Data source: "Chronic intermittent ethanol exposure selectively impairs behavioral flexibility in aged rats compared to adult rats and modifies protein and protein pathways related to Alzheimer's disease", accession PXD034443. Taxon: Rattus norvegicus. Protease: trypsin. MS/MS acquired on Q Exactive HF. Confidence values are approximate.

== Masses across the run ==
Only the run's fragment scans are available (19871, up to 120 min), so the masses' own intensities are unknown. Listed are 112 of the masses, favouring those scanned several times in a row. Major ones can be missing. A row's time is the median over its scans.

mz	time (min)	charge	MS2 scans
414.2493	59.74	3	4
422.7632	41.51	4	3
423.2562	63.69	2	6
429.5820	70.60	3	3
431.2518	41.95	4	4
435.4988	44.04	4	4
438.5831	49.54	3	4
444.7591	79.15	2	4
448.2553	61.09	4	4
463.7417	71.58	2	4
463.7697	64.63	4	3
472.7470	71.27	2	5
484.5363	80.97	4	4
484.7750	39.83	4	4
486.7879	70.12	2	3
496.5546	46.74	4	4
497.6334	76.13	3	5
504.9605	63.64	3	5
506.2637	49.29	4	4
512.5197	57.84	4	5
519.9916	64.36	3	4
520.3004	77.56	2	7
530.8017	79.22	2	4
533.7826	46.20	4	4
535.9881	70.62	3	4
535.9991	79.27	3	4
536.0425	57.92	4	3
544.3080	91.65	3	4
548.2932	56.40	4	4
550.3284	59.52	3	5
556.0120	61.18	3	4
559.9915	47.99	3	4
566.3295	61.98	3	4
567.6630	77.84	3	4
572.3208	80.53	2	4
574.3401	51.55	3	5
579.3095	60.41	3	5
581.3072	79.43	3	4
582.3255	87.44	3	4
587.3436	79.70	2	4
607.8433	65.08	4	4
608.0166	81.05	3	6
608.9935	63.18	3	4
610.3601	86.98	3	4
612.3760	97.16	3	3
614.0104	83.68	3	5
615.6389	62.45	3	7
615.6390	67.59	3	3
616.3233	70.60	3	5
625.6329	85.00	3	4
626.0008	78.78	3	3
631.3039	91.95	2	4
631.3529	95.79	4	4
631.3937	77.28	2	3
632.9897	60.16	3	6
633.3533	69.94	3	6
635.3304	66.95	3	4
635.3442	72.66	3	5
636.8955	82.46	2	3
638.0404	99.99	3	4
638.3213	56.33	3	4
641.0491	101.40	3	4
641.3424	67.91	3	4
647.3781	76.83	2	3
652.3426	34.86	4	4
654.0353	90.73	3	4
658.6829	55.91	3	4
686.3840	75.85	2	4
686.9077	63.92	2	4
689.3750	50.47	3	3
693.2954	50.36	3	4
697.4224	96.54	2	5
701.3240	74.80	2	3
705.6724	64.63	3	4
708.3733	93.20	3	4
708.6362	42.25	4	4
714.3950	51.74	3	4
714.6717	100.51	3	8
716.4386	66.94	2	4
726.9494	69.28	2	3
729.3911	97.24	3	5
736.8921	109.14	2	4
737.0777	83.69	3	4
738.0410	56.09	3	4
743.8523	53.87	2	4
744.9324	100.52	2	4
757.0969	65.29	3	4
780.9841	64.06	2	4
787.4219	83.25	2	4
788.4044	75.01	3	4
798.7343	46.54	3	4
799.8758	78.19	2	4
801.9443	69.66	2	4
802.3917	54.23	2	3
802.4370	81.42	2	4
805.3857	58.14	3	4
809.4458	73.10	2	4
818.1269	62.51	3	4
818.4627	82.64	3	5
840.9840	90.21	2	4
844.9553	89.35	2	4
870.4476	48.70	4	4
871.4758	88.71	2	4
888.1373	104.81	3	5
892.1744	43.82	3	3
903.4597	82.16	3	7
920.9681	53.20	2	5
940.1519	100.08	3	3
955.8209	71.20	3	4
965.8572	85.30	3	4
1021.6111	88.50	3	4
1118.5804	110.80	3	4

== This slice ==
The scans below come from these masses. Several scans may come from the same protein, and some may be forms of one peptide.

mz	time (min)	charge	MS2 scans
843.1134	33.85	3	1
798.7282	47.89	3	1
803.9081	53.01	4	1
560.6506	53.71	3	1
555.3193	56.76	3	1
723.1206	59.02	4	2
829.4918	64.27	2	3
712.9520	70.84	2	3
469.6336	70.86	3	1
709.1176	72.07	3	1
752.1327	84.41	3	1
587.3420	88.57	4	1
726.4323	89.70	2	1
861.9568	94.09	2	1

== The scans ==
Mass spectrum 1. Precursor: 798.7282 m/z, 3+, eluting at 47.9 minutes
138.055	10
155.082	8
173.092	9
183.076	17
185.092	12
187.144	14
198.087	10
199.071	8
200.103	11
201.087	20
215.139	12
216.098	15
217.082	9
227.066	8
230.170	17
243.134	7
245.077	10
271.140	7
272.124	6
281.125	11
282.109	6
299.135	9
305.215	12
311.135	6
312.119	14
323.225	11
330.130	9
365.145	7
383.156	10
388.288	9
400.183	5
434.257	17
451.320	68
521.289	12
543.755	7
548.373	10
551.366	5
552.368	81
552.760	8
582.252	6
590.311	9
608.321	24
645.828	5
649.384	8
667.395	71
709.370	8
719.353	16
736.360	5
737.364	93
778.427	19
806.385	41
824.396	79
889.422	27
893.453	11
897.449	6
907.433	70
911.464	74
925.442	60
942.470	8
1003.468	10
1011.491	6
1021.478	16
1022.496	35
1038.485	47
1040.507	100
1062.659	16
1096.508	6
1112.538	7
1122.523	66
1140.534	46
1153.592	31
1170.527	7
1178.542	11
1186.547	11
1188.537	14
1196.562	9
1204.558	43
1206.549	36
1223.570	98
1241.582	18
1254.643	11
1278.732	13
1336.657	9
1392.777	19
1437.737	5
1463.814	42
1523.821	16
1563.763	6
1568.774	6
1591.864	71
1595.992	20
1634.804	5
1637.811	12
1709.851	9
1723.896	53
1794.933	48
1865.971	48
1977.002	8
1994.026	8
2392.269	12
Ions assigned: 451.320 (y1+), 552.368 (y2+), 667.395 (y3+), 911.464 (y5+), 1040.507 (y6+), 1153.592 (y7+), 1254.643 (y8+), 434.257 (b1+), 521.289 (b2+), 608.321 (b3+), 737.364 (b4+), 824.396 (b5+), 925.442 (b6+), 1140.534 (b8+), 1241.582 (b9+), 649.384 (y3-H2O+), 778.427 (y4-H2O+), 893.453 (y5-H2O+), 1022.496 (y6-H2O+), 590.311 (b3-H2O+), 719.353 (b4-H2O+), 806.385 (b5-H2O+), 907.433 (b6-H2O+), 1021.478 (b7-H2O+), 1122.523 (b8-H2O+), 1223.570 (b9-H2O+), 1336.657 (b10-H2O+), 709.370 (a4+), 897.449 (a6+), 1112.538 (a8+), 187.144 (int. TI-CO), 198.087 (int. TN-H2O), 199.071 (int. SE-H2O), 215.139 (int. TI), 216.098 (int. TN), 217.082 (int. SE), 227.066 (int. ED-H2O), 243.134 (int. IE), 245.077 (int. ED), 305.215 (tag ion)
ID: [TMTpro]-ESSESTNTTIEDEDTK[TMTpro], probability 99%
Protein: Calcium/calmodulin-dependent protein kinase type II subunit alpha (Camk2a, P11275)

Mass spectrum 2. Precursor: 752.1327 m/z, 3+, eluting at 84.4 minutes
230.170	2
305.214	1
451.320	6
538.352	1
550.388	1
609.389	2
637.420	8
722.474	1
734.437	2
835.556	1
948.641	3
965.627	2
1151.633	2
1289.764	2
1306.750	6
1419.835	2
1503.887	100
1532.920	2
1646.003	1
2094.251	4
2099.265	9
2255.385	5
Ions assigned: 451.320 (y1+), 538.352 (y2+), 609.389 (y3+), 722.474 (y4+), 835.556 (y5+), 948.641 (y6+), 1289.764 (y9+), 965.627 (b3+), 1306.750 (b6+), 1419.835 (b7+), 1532.920 (b8+), 1646.003 (b9+), 305.214 (tag ion)
ID: [TMTpro]-DLK[TMTpro]PEN[Deamidated]LLLASK[TMTpro], probability 95%
Protein: Calcium/calmodulin-dependent protein kinase type II subunit alpha (Camk2a, P11275) (or a close relative)

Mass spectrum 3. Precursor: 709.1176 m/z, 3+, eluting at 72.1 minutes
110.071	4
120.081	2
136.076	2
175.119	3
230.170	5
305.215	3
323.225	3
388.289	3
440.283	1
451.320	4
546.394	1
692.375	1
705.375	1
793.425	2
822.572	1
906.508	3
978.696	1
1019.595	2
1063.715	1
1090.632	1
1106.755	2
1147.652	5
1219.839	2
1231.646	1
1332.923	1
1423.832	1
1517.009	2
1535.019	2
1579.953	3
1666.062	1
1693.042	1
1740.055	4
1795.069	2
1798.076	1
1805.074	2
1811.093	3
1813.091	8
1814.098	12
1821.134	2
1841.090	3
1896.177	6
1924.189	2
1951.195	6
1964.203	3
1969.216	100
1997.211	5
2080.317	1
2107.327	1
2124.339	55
Ions assigned: 175.119 (y1+), 692.375 (y6+), 793.425 (y7+), 906.508 (y8+), 1019.595 (y9+), 1090.632 (y10+), 1147.652 (y11+), 1579.953 (y12+), 1693.042 (y13+), 546.394 (b2+), 978.696 (b3+), 1106.755 (b5+), 1219.839 (b6+), 1332.923 (b7+), 1535.019 (b9+), 1666.062 (b10+), 1517.009 (b9-H2O+), 305.215 (tag ion)
ID: K[TMTpro]LK[TMTpro]GAILTTMLATR, probability 80%; alternatively [TMTpro]-KLK[TMTpro]GAILTTMLATR, probability 10%
Protein: Calcium/calmodulin-dependent protein kinase type II subunit alpha (Camk2a, P11275) (or a close relative)

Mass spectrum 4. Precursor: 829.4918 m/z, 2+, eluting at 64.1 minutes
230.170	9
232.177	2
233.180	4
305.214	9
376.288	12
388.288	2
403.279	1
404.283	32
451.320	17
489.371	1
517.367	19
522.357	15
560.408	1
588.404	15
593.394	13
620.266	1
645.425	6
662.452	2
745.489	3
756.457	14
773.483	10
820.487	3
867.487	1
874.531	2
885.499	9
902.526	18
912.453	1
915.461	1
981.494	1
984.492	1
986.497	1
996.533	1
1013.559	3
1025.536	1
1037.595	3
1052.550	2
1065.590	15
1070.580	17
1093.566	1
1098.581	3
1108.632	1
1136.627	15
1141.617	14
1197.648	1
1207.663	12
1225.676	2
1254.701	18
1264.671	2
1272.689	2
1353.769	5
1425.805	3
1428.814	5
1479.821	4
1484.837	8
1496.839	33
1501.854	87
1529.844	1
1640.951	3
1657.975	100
Ions assigned: 451.320 (y1+), 522.357 (y2+), 593.394 (y3+), 756.457 (y4+), 885.499 (y5+), 1013.559 (y6+), 1070.580 (y7+), 1141.617 (y8+), 1254.701 (y9+), 404.283 (b1+), 517.367 (b2+), 588.404 (b3+), 645.425 (b4+), 773.483 (b5+), 902.526 (b6+), 1065.590 (b7+), 1136.627 (b8+), 1207.663 (b9+), 867.487 (y5-H2O+), 996.533 (y6-NH3+), 376.288 (a1+), 489.371 (a2+), 560.408 (a3+), 745.489 (a5+), 874.531 (a6+), 1037.595 (a7+), 1108.632 (a8+), 820.487 (precursor-H2O++), 1657.975 (precursor+), 305.214 (tag ion)
ID: [TMTpro]-VLAGQEYAAK[TMTpro], probability 99%
Protein: Calcium/calmodulin-dependent protein kinase type II subunit alpha (Camk2a, P11275)

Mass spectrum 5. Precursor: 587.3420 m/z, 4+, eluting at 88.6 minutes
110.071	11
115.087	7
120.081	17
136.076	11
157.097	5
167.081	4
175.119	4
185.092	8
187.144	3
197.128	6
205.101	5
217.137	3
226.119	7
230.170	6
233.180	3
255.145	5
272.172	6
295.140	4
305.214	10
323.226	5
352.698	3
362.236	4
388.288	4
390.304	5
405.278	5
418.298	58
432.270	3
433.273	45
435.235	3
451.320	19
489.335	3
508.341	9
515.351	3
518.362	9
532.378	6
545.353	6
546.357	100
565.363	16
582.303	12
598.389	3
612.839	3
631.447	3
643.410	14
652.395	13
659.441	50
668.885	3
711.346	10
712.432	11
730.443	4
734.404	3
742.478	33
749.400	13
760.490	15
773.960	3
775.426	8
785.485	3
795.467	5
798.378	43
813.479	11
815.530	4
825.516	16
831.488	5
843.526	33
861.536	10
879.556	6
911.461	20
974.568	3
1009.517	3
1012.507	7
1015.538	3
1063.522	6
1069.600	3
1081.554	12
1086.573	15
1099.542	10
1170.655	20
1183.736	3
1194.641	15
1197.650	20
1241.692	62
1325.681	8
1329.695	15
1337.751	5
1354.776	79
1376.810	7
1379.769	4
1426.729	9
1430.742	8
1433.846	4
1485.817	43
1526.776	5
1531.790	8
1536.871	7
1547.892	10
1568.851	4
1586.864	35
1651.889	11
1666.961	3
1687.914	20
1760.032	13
Ions assigned: 451.320 (y1+), 508.341 (y2+), 565.363 (y3+), 652.395 (y4+), 1069.600 (y7+), 1170.655 (y8+), 1241.692 (y9+), 1354.776 (y10+), 1485.817 (y11+), 1586.864 (y12+), 1687.914 (y13+), 362.236 (b1+), 433.273 (b2+), 546.357 (b3+), 659.441 (b4+), 760.490 (b5+), 861.536 (b6+), 1433.846 (b11+), 1547.892 (b12+), 612.839 (y9-NH3++), 1337.751 (y10-NH3+), 668.885 (y10-H2O++), 734.404 (y11-H2O++), 1568.851 (y12-H2O+), 742.478 (b5-H2O+), 843.526 (b6-H2O+), 974.568 (b7-H2O+), 405.278 (a2+), 518.362 (a3+), 631.447 (a4+), 120.081 (immonium F), 305.214 (tag ion)
ID: [TMTpro]-GAILTTMLATRNFSGGK[TMTpro], probability 99%
Protein: Calcium/calmodulin-dependent protein kinase type II subunit alpha (Camk2a, P11275)

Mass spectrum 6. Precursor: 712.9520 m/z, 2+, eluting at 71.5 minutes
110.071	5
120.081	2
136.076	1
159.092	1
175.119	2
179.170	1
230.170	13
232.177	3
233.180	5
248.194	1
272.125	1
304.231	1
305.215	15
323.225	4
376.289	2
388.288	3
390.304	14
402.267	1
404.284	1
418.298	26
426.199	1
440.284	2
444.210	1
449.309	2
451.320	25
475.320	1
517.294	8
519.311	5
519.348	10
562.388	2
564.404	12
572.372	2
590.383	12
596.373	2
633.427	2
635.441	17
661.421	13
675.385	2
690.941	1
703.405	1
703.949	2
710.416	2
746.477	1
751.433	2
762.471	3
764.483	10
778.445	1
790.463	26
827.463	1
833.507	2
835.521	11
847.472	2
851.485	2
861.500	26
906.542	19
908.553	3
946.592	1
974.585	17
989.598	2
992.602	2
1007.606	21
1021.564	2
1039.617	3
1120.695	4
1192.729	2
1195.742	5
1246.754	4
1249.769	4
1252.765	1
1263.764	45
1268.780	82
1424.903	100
Ions assigned: 451.320 (y1+), 564.404 (y2+), 635.441 (y3+), 764.483 (y4+), 835.521 (y5+), 1007.606 (y7+), 418.298 (b1+), 519.348 (b2+), 590.383 (b3+), 661.421 (b4+), 790.463 (b5+), 861.500 (b6+), 974.585 (b7+), 746.477 (y4-H2O+), 989.598 (y7-H2O+), 572.372 (b3-H2O+), 390.304 (a1+), 562.388 (a3+), 633.427 (a4+), 762.471 (a5+), 833.507 (a6+), 946.592 (a7+), 703.949 (precursor-H2O++), 1424.903 (precursor+), 272.125 (int. AAE), 305.215 (tag ion)
ID: [TMTpro]-ITAAEALK[TMTpro], probability 95%; alternatively [TMTpro]-LTAAEALK[TMTpro], probability 5%
Protein: Calcium/calmodulin-dependent protein kinase type II subunit alpha (Camk2a, P11275)

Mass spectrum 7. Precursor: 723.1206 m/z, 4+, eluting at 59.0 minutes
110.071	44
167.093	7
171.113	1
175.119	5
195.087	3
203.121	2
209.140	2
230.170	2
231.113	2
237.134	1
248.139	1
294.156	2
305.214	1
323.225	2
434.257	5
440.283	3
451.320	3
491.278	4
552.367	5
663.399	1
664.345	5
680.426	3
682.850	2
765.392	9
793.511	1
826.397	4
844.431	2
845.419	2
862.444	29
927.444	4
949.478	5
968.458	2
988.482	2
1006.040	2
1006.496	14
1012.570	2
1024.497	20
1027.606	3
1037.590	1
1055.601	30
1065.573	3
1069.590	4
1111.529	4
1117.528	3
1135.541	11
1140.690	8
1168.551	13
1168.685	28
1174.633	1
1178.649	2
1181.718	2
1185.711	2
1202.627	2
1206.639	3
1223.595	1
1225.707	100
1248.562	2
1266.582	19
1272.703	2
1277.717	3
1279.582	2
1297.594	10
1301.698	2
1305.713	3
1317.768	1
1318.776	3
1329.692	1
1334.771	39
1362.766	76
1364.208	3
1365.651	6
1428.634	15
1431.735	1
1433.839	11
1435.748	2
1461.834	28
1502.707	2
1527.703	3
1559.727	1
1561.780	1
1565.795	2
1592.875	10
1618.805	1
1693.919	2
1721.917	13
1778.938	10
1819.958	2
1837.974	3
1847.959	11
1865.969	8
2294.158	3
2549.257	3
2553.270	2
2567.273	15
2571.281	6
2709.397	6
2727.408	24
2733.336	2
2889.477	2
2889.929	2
Ions assigned: no assignments
ID: no peptide assigned

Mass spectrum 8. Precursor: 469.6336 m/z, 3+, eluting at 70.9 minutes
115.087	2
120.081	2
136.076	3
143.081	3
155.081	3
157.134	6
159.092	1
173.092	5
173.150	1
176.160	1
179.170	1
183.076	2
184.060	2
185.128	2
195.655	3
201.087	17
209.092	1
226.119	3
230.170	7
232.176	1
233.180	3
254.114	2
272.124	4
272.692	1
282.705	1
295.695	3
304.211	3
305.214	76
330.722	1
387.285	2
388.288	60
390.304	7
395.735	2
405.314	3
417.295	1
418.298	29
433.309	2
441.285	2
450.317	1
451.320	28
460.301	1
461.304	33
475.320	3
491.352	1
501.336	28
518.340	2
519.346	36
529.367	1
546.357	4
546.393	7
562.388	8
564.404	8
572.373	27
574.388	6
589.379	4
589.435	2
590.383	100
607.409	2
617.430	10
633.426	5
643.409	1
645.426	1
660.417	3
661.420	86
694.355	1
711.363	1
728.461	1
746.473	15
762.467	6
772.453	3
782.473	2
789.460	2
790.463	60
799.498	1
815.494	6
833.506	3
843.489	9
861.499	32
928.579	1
Ions assigned: no assignments
ID: none found

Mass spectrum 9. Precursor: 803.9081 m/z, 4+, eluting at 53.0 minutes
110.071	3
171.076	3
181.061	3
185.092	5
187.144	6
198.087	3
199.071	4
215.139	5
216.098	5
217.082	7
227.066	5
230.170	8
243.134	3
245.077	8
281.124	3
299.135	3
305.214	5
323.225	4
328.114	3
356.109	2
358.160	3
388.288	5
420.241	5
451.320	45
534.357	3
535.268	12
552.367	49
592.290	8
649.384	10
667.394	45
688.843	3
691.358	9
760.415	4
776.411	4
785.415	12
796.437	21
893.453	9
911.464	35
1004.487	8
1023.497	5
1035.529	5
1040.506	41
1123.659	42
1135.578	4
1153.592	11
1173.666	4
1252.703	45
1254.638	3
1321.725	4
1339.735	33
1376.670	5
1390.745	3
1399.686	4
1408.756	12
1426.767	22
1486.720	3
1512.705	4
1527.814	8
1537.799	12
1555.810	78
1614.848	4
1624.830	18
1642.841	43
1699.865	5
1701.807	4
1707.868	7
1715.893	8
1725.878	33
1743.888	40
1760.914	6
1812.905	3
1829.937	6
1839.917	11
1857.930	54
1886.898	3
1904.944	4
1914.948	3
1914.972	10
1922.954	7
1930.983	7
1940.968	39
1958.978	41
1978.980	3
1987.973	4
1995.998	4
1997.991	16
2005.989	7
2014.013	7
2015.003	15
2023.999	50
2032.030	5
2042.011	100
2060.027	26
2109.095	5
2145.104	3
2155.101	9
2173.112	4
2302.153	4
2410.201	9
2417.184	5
Compared with scan 1, this peptide measures about 818.44 Da heavier. Shared peaks include scan 1's y1+, y2+, y3+, y5+, y6+, y7+ and y8+. Moved by the same mass: that scan's b1+ to 1252.703 (b6+ here), b2+ to 1339.735 (b7+ here), b3+ to 1426.767 (b8+ here), b4+ to 1555.810 (b9+ here), b5+ to 1642.841 (b10+ here).
Ions assigned: 451.320 (y1+), 552.367 (y2+), 667.394 (y3+), 796.437 (y4+), 911.464 (y5+), 1040.506 (y6+), 1153.592 (y7+), 1254.638 (y8+), 893.453 (y19+++), 420.241 (b1+), 535.268 (b2+), 592.290 (b3+), 691.358 (b4+), 1123.659 (b5+), 1252.703 (b6+), 1339.735 (b7+), 1426.767 (b8+), 1555.810 (b9+), 1642.841 (b10+), 1743.888 (b11+), 1857.930 (b12+), 1958.978 (b13+), 2060.027 (b14+), 2173.112 (b15+), 2302.153 (b16+), 2417.184 (b17+), 534.357 (y2-H2O+), 649.384 (y3-H2O+), 1135.578 (y7-H2O+), 1321.725 (b7-H2O+), 1408.756 (b8-H2O+), 1537.799 (b9-H2O+), 1624.830 (b10-H2O+), 1725.878 (b11-H2O+), 1839.917 (b12-H2O+), 1940.968 (b13-H2O+), 2042.011 (b14-H2O+), 2155.101 (b15-H2O+), 1527.814 (a9+), 1614.848 (a10+), 1715.893 (a11+), 1829.937 (a12+), 1930.983 (a13+), 2032.030 (a14+), 2145.104 (a15+), 187.144 (int. TI-CO), 198.087 (int. TN-H2O), 199.071 (int. ES-H2O), 215.139 (int. TI), 216.098 (int. TN), 217.082 (int. ES), 227.066 (int. ED-H2O), 243.134 (int. IE), 245.077 (int. ED), 358.160 (int. IED), 305.214 (tag ion)
ID: [TMTpro]-N[Deamidated]DGVK[TMTpro]ESSESTNTTIEDEDTK[TMTpro], probability 99%
Protein: Calcium/calmodulin-dependent protein kinase type II subunit alpha (Camk2a, P11275)

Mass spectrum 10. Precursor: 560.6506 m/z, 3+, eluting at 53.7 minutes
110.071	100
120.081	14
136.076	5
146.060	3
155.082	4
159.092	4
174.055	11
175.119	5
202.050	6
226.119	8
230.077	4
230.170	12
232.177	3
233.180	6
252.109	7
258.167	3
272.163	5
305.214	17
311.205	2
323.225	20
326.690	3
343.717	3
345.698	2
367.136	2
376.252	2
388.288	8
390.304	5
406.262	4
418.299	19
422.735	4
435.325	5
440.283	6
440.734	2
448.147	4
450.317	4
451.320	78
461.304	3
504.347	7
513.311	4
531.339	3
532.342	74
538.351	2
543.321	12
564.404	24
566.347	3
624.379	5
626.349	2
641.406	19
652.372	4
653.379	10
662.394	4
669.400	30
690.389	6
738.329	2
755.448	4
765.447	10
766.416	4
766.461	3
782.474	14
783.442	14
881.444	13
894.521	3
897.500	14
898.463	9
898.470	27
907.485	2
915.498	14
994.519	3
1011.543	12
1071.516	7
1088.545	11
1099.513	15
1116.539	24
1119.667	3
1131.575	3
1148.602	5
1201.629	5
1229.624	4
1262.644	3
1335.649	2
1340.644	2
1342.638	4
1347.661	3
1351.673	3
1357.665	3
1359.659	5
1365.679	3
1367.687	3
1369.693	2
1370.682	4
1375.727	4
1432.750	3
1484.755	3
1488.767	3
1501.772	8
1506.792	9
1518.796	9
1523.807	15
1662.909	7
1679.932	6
Ions assigned: 451.320 (y1+), 564.404 (y2+), 782.474 (y3+), 897.500 (y4+), 1011.543 (y5+), 1148.602 (y6+), 1262.644 (y7+), 418.299 (b1+), 532.342 (b2+), 669.400 (b3+), 783.442 (b4+), 898.470 (b5+), 1116.539 (b6+), 1229.624 (b7+), 994.519 (y5-NH3+), 1131.575 (y6-NH3+), 652.372 (b3-NH3+), 326.690 (b3-NH3++), 766.416 (b4-NH3+), 881.444 (b5-NH3+), 440.734 (b5-H2O++), 1099.513 (b6-NH3+), 390.304 (a1+), 504.347 (a2+), 641.406 (a3+), 755.448 (a4+), 1088.545 (a6+), 1201.629 (a7+), 1679.932 (precursor+), 230.077 (int. ND), 252.109 (int. NH), 367.136 (int. HND), 448.147 (int. NDW[Dioxidation]), 110.071 (immonium H), 159.092 (immonium W), 305.214 (tag ion)
ID: [TMTpro]-LNHNDW[Dioxidation]IK[TMTpro], probability 90%
Protein: V-type proton ATPase subunit C 1 (Atp6v1c1, Q5FVI6)

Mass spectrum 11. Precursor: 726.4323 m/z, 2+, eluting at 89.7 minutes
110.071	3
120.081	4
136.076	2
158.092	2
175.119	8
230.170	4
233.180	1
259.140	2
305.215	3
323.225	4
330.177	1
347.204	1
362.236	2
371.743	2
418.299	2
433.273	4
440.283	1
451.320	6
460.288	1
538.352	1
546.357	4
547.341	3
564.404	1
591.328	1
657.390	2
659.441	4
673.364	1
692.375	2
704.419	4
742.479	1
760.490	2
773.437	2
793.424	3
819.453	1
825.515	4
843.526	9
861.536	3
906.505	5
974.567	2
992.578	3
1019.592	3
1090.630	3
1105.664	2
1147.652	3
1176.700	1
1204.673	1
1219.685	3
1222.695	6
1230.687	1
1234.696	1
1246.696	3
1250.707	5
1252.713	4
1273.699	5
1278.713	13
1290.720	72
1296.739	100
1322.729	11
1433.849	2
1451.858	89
Compared with scan 5, the neutral mass is about 894.49 Da lighter. Recurring here: scan 5's b1+, b2+, b3+, b4+, b5+ and b6+. Shifted by that mass: scan 5's y9+ to 347.204 (y3+ here), y10+ to 460.288 (y4+ here), y11+ to 591.328 (y5+ here), y12+ to 692.375 (y6+ here), y13+ to 793.424 (y7+ here).
Ions assigned: 175.119 (y1+), 347.204 (y3+), 460.288 (y4+), 591.328 (y5+), 692.375 (y6+), 793.424 (y7+), 906.505 (y8+), 1019.592 (y9+), 1090.630 (y10+), 362.236 (b1+), 433.273 (b2+), 546.357 (b3+), 659.441 (b4+), 760.490 (b5+), 861.536 (b6+), 992.578 (b7+), 1105.664 (b8+), 1176.700 (b9+), 158.092 (y1-NH3+), 259.140 (y2-NH3+), 330.177 (y3-NH3+), 742.479 (b5-H2O+), 843.526 (b6-H2O+), 974.567 (b7-H2O+), 1451.858 (precursor+), 305.215 (tag ion)
ID: [TMTpro]-GAILTTMLATR, probability 99%
Protein: Calcium/calmodulin-dependent protein kinase type II subunit alpha (Camk2a, P11275) (or a close relative)

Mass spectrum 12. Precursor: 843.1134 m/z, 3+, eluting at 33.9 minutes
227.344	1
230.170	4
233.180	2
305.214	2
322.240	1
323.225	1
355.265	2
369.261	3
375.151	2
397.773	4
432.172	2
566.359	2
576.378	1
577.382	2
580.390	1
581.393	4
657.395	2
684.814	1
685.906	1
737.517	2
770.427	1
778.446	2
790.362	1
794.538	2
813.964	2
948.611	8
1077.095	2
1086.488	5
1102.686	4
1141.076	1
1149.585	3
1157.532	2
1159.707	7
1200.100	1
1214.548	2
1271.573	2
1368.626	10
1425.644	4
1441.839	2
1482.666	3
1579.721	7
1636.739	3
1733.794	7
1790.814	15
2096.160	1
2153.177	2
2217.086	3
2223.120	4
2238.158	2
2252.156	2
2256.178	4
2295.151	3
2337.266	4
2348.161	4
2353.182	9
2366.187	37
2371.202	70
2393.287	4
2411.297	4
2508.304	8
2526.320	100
Ions assigned: 375.151 (y4+), 432.172 (y5+), 1086.488 (y14+), 1157.532 (y15+), 1214.548 (y16+), 1271.573 (y17+), 1368.626 (y18+), 684.814 (y18++), 1425.644 (y19+), 1482.666 (y20+), 1579.721 (y21+), 790.362 (y21++), 1636.739 (y22+), 1733.794 (y23+), 1790.814 (y24+), 737.517 (b1+), 369.261 (b1++), 794.538 (b2+), 397.773 (b2++), 948.611 (b4+), 1102.686 (b6+), 1159.707 (b7+), 657.395 (b9++), 685.906 (b10++), 1441.839 (b11+), 778.446 (b13++), 813.964 (b14++), 2096.160 (b20+), 2153.177 (b21+), 1077.095 (b21++), 2337.266 (b23+), 305.214 (tag ion)
ID: [TMTpro]-K[TMTpro]GPGPGGPGGAGGAR[Methyl]GGAGGGPSGD, probability 80%
Protein: Neurogranin (Nrgn, Q04940), if the peptide is right

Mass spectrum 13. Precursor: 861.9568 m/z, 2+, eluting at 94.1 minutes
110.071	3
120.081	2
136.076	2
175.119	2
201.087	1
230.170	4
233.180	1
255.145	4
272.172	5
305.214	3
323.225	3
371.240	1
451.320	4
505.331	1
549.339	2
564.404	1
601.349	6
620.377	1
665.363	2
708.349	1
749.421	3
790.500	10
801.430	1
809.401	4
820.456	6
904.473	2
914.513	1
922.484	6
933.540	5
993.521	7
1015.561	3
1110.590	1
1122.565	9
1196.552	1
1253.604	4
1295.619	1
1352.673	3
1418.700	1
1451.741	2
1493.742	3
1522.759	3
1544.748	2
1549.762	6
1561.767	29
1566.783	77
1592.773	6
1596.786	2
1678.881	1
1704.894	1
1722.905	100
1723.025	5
Ions assigned: 175.119 (y1+), 272.172 (y2+), 371.240 (y3+), 601.349 (y5+), 801.430 (y7+), 914.513 (y8+), 1015.561 (y9+), 708.349 (b3+), 809.401 (b4+), 922.484 (b5+), 993.521 (b6+), 1122.565 (b7+), 1253.604 (b8+), 1352.673 (b9+), 1451.741 (b10+), 255.145 (y2-NH3+), 904.473 (b5-H2O+), 1722.905 (precursor+), 136.076 (immonium Y), 305.214 (tag ion)
ID: [TMTpro]-Q[Ammonia-loss]YETLAEMVVPR, probability 70%
Protein: V-type proton ATPase subunit C 1 (Atp6v1c1, Q5FVI6), if the peptide is right

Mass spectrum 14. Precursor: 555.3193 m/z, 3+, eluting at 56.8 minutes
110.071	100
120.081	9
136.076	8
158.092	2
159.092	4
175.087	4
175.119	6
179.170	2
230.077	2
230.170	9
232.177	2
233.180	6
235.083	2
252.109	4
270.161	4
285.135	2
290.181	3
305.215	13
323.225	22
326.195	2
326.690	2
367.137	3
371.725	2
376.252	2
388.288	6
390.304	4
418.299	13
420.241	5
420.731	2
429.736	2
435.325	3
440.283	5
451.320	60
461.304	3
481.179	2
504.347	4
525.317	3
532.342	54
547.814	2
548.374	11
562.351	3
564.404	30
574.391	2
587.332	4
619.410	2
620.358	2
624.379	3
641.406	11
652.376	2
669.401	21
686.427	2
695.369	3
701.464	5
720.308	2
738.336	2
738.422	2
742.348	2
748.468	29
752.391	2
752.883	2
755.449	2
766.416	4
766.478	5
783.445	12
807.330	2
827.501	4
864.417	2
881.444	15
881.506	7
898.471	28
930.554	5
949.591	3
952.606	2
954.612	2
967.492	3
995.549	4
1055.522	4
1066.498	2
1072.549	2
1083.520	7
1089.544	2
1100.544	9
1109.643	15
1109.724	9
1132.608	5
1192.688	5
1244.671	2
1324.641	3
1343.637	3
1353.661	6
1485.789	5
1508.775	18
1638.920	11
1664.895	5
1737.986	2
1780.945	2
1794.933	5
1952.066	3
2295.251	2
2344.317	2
Relative to scan 10, the neutral mass is about 15.99 Da lighter. The peaks in common include that scan's b1+, b2+, b3+, b4+, b5+, y1+ and y2+. Moved by the same mass: that scan's b6+ to 1100.544, y3+ to 766.478, y4+ to 881.506, y5+ to 995.549, y6+ to 1132.608.
Ions assigned: 451.320 (y1+), 564.404 (y2+), 766.478 (y3+), 881.506 (y4+), 995.549 (y5+), 1132.608 (y6+), 418.299 (b1+), 532.342 (b2+), 669.401 (b3+), 783.445 (b4+), 898.471 (b5+), 1100.544 (b6+), 748.468 (y3-H2O+), 652.376 (b3-NH3+), 326.195 (b3-H2O++), 326.690 (b3-NH3++), 766.416 (b4-NH3+), 881.444 (b5-NH3+), 1083.520 (b6-NH3+), 390.304 (a1+), 504.347 (a2+), 641.406 (a3+), 755.449 (a4+), 1072.549 (a6+), 230.077 (int. ND), 252.109 (int. NH), 367.137 (int. HND), 481.179 (int. NHND), 110.071 (immonium H), 159.092 (immonium W), 305.215 (tag ion)
ID: [TMTpro]-LNHNDW[Oxidation]IK[TMTpro], probability 90%
Protein: V-type proton ATPase subunit C 1 (Atp6v1c1, Q5FVI6)

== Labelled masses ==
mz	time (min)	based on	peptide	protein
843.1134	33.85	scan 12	[TMTpro]-K[TMTpro]GPGPGGPGGAGGAR[Methyl]GGAGGGPSGD (uncertain)	Nrgn, if the peptide is right
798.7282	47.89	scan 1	[TMTpro]-ESSESTNTTIEDEDTK[TMTpro]	Camk2a
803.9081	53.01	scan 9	[TMTpro]-N[Deamidated]DGVK[TMTpro]ESSESTNTTIEDEDTK[TMTpro]	Camk2a
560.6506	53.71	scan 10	[TMTpro]-LNHNDW[Dioxidation]IK[TMTpro]	Atp6v1c1
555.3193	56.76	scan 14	[TMTpro]-LNHNDW[Oxidation]IK[TMTpro]	Atp6v1c1
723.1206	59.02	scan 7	no label	-
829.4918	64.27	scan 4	[TMTpro]-VLAGQEYAAK[TMTpro]	Camk2a
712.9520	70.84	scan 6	[TMTpro]-ITAAEALK[TMTpro]	Camk2a
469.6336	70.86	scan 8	no label	-
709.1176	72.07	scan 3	K[TMTpro]LK[TMTpro]GAILTTMLATR (site uncertain)	Camk2a (or a close relative)
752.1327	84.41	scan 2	[TMTpro]-DLK[TMTpro]PEN[Deamidated]LLLASK[TMTpro]	Camk2a (or a close relative)
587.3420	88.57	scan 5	[TMTpro]-GAILTTMLATRNFSGGK[TMTpro]	Camk2a
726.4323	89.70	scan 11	[TMTpro]-GAILTTMLATR	Camk2a (or a close relative)
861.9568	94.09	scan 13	[TMTpro]-Q[Ammonia-loss]YETLAEMVVPR (uncertain)	Atp6v1c1, if the peptide is right

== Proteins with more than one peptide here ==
- Scans 1, 2, 3, 4, 5, 6, 9 and 11: 8 peptides of Calcium/calmodulin-dependent protein kinase type II subunit alpha (Camk2a, P11275). These scans cover residues 33-42, 135-146, 260-267, 298-317 and 324-344 of its 478 residues. 3 of the peptides could also come from a close relative.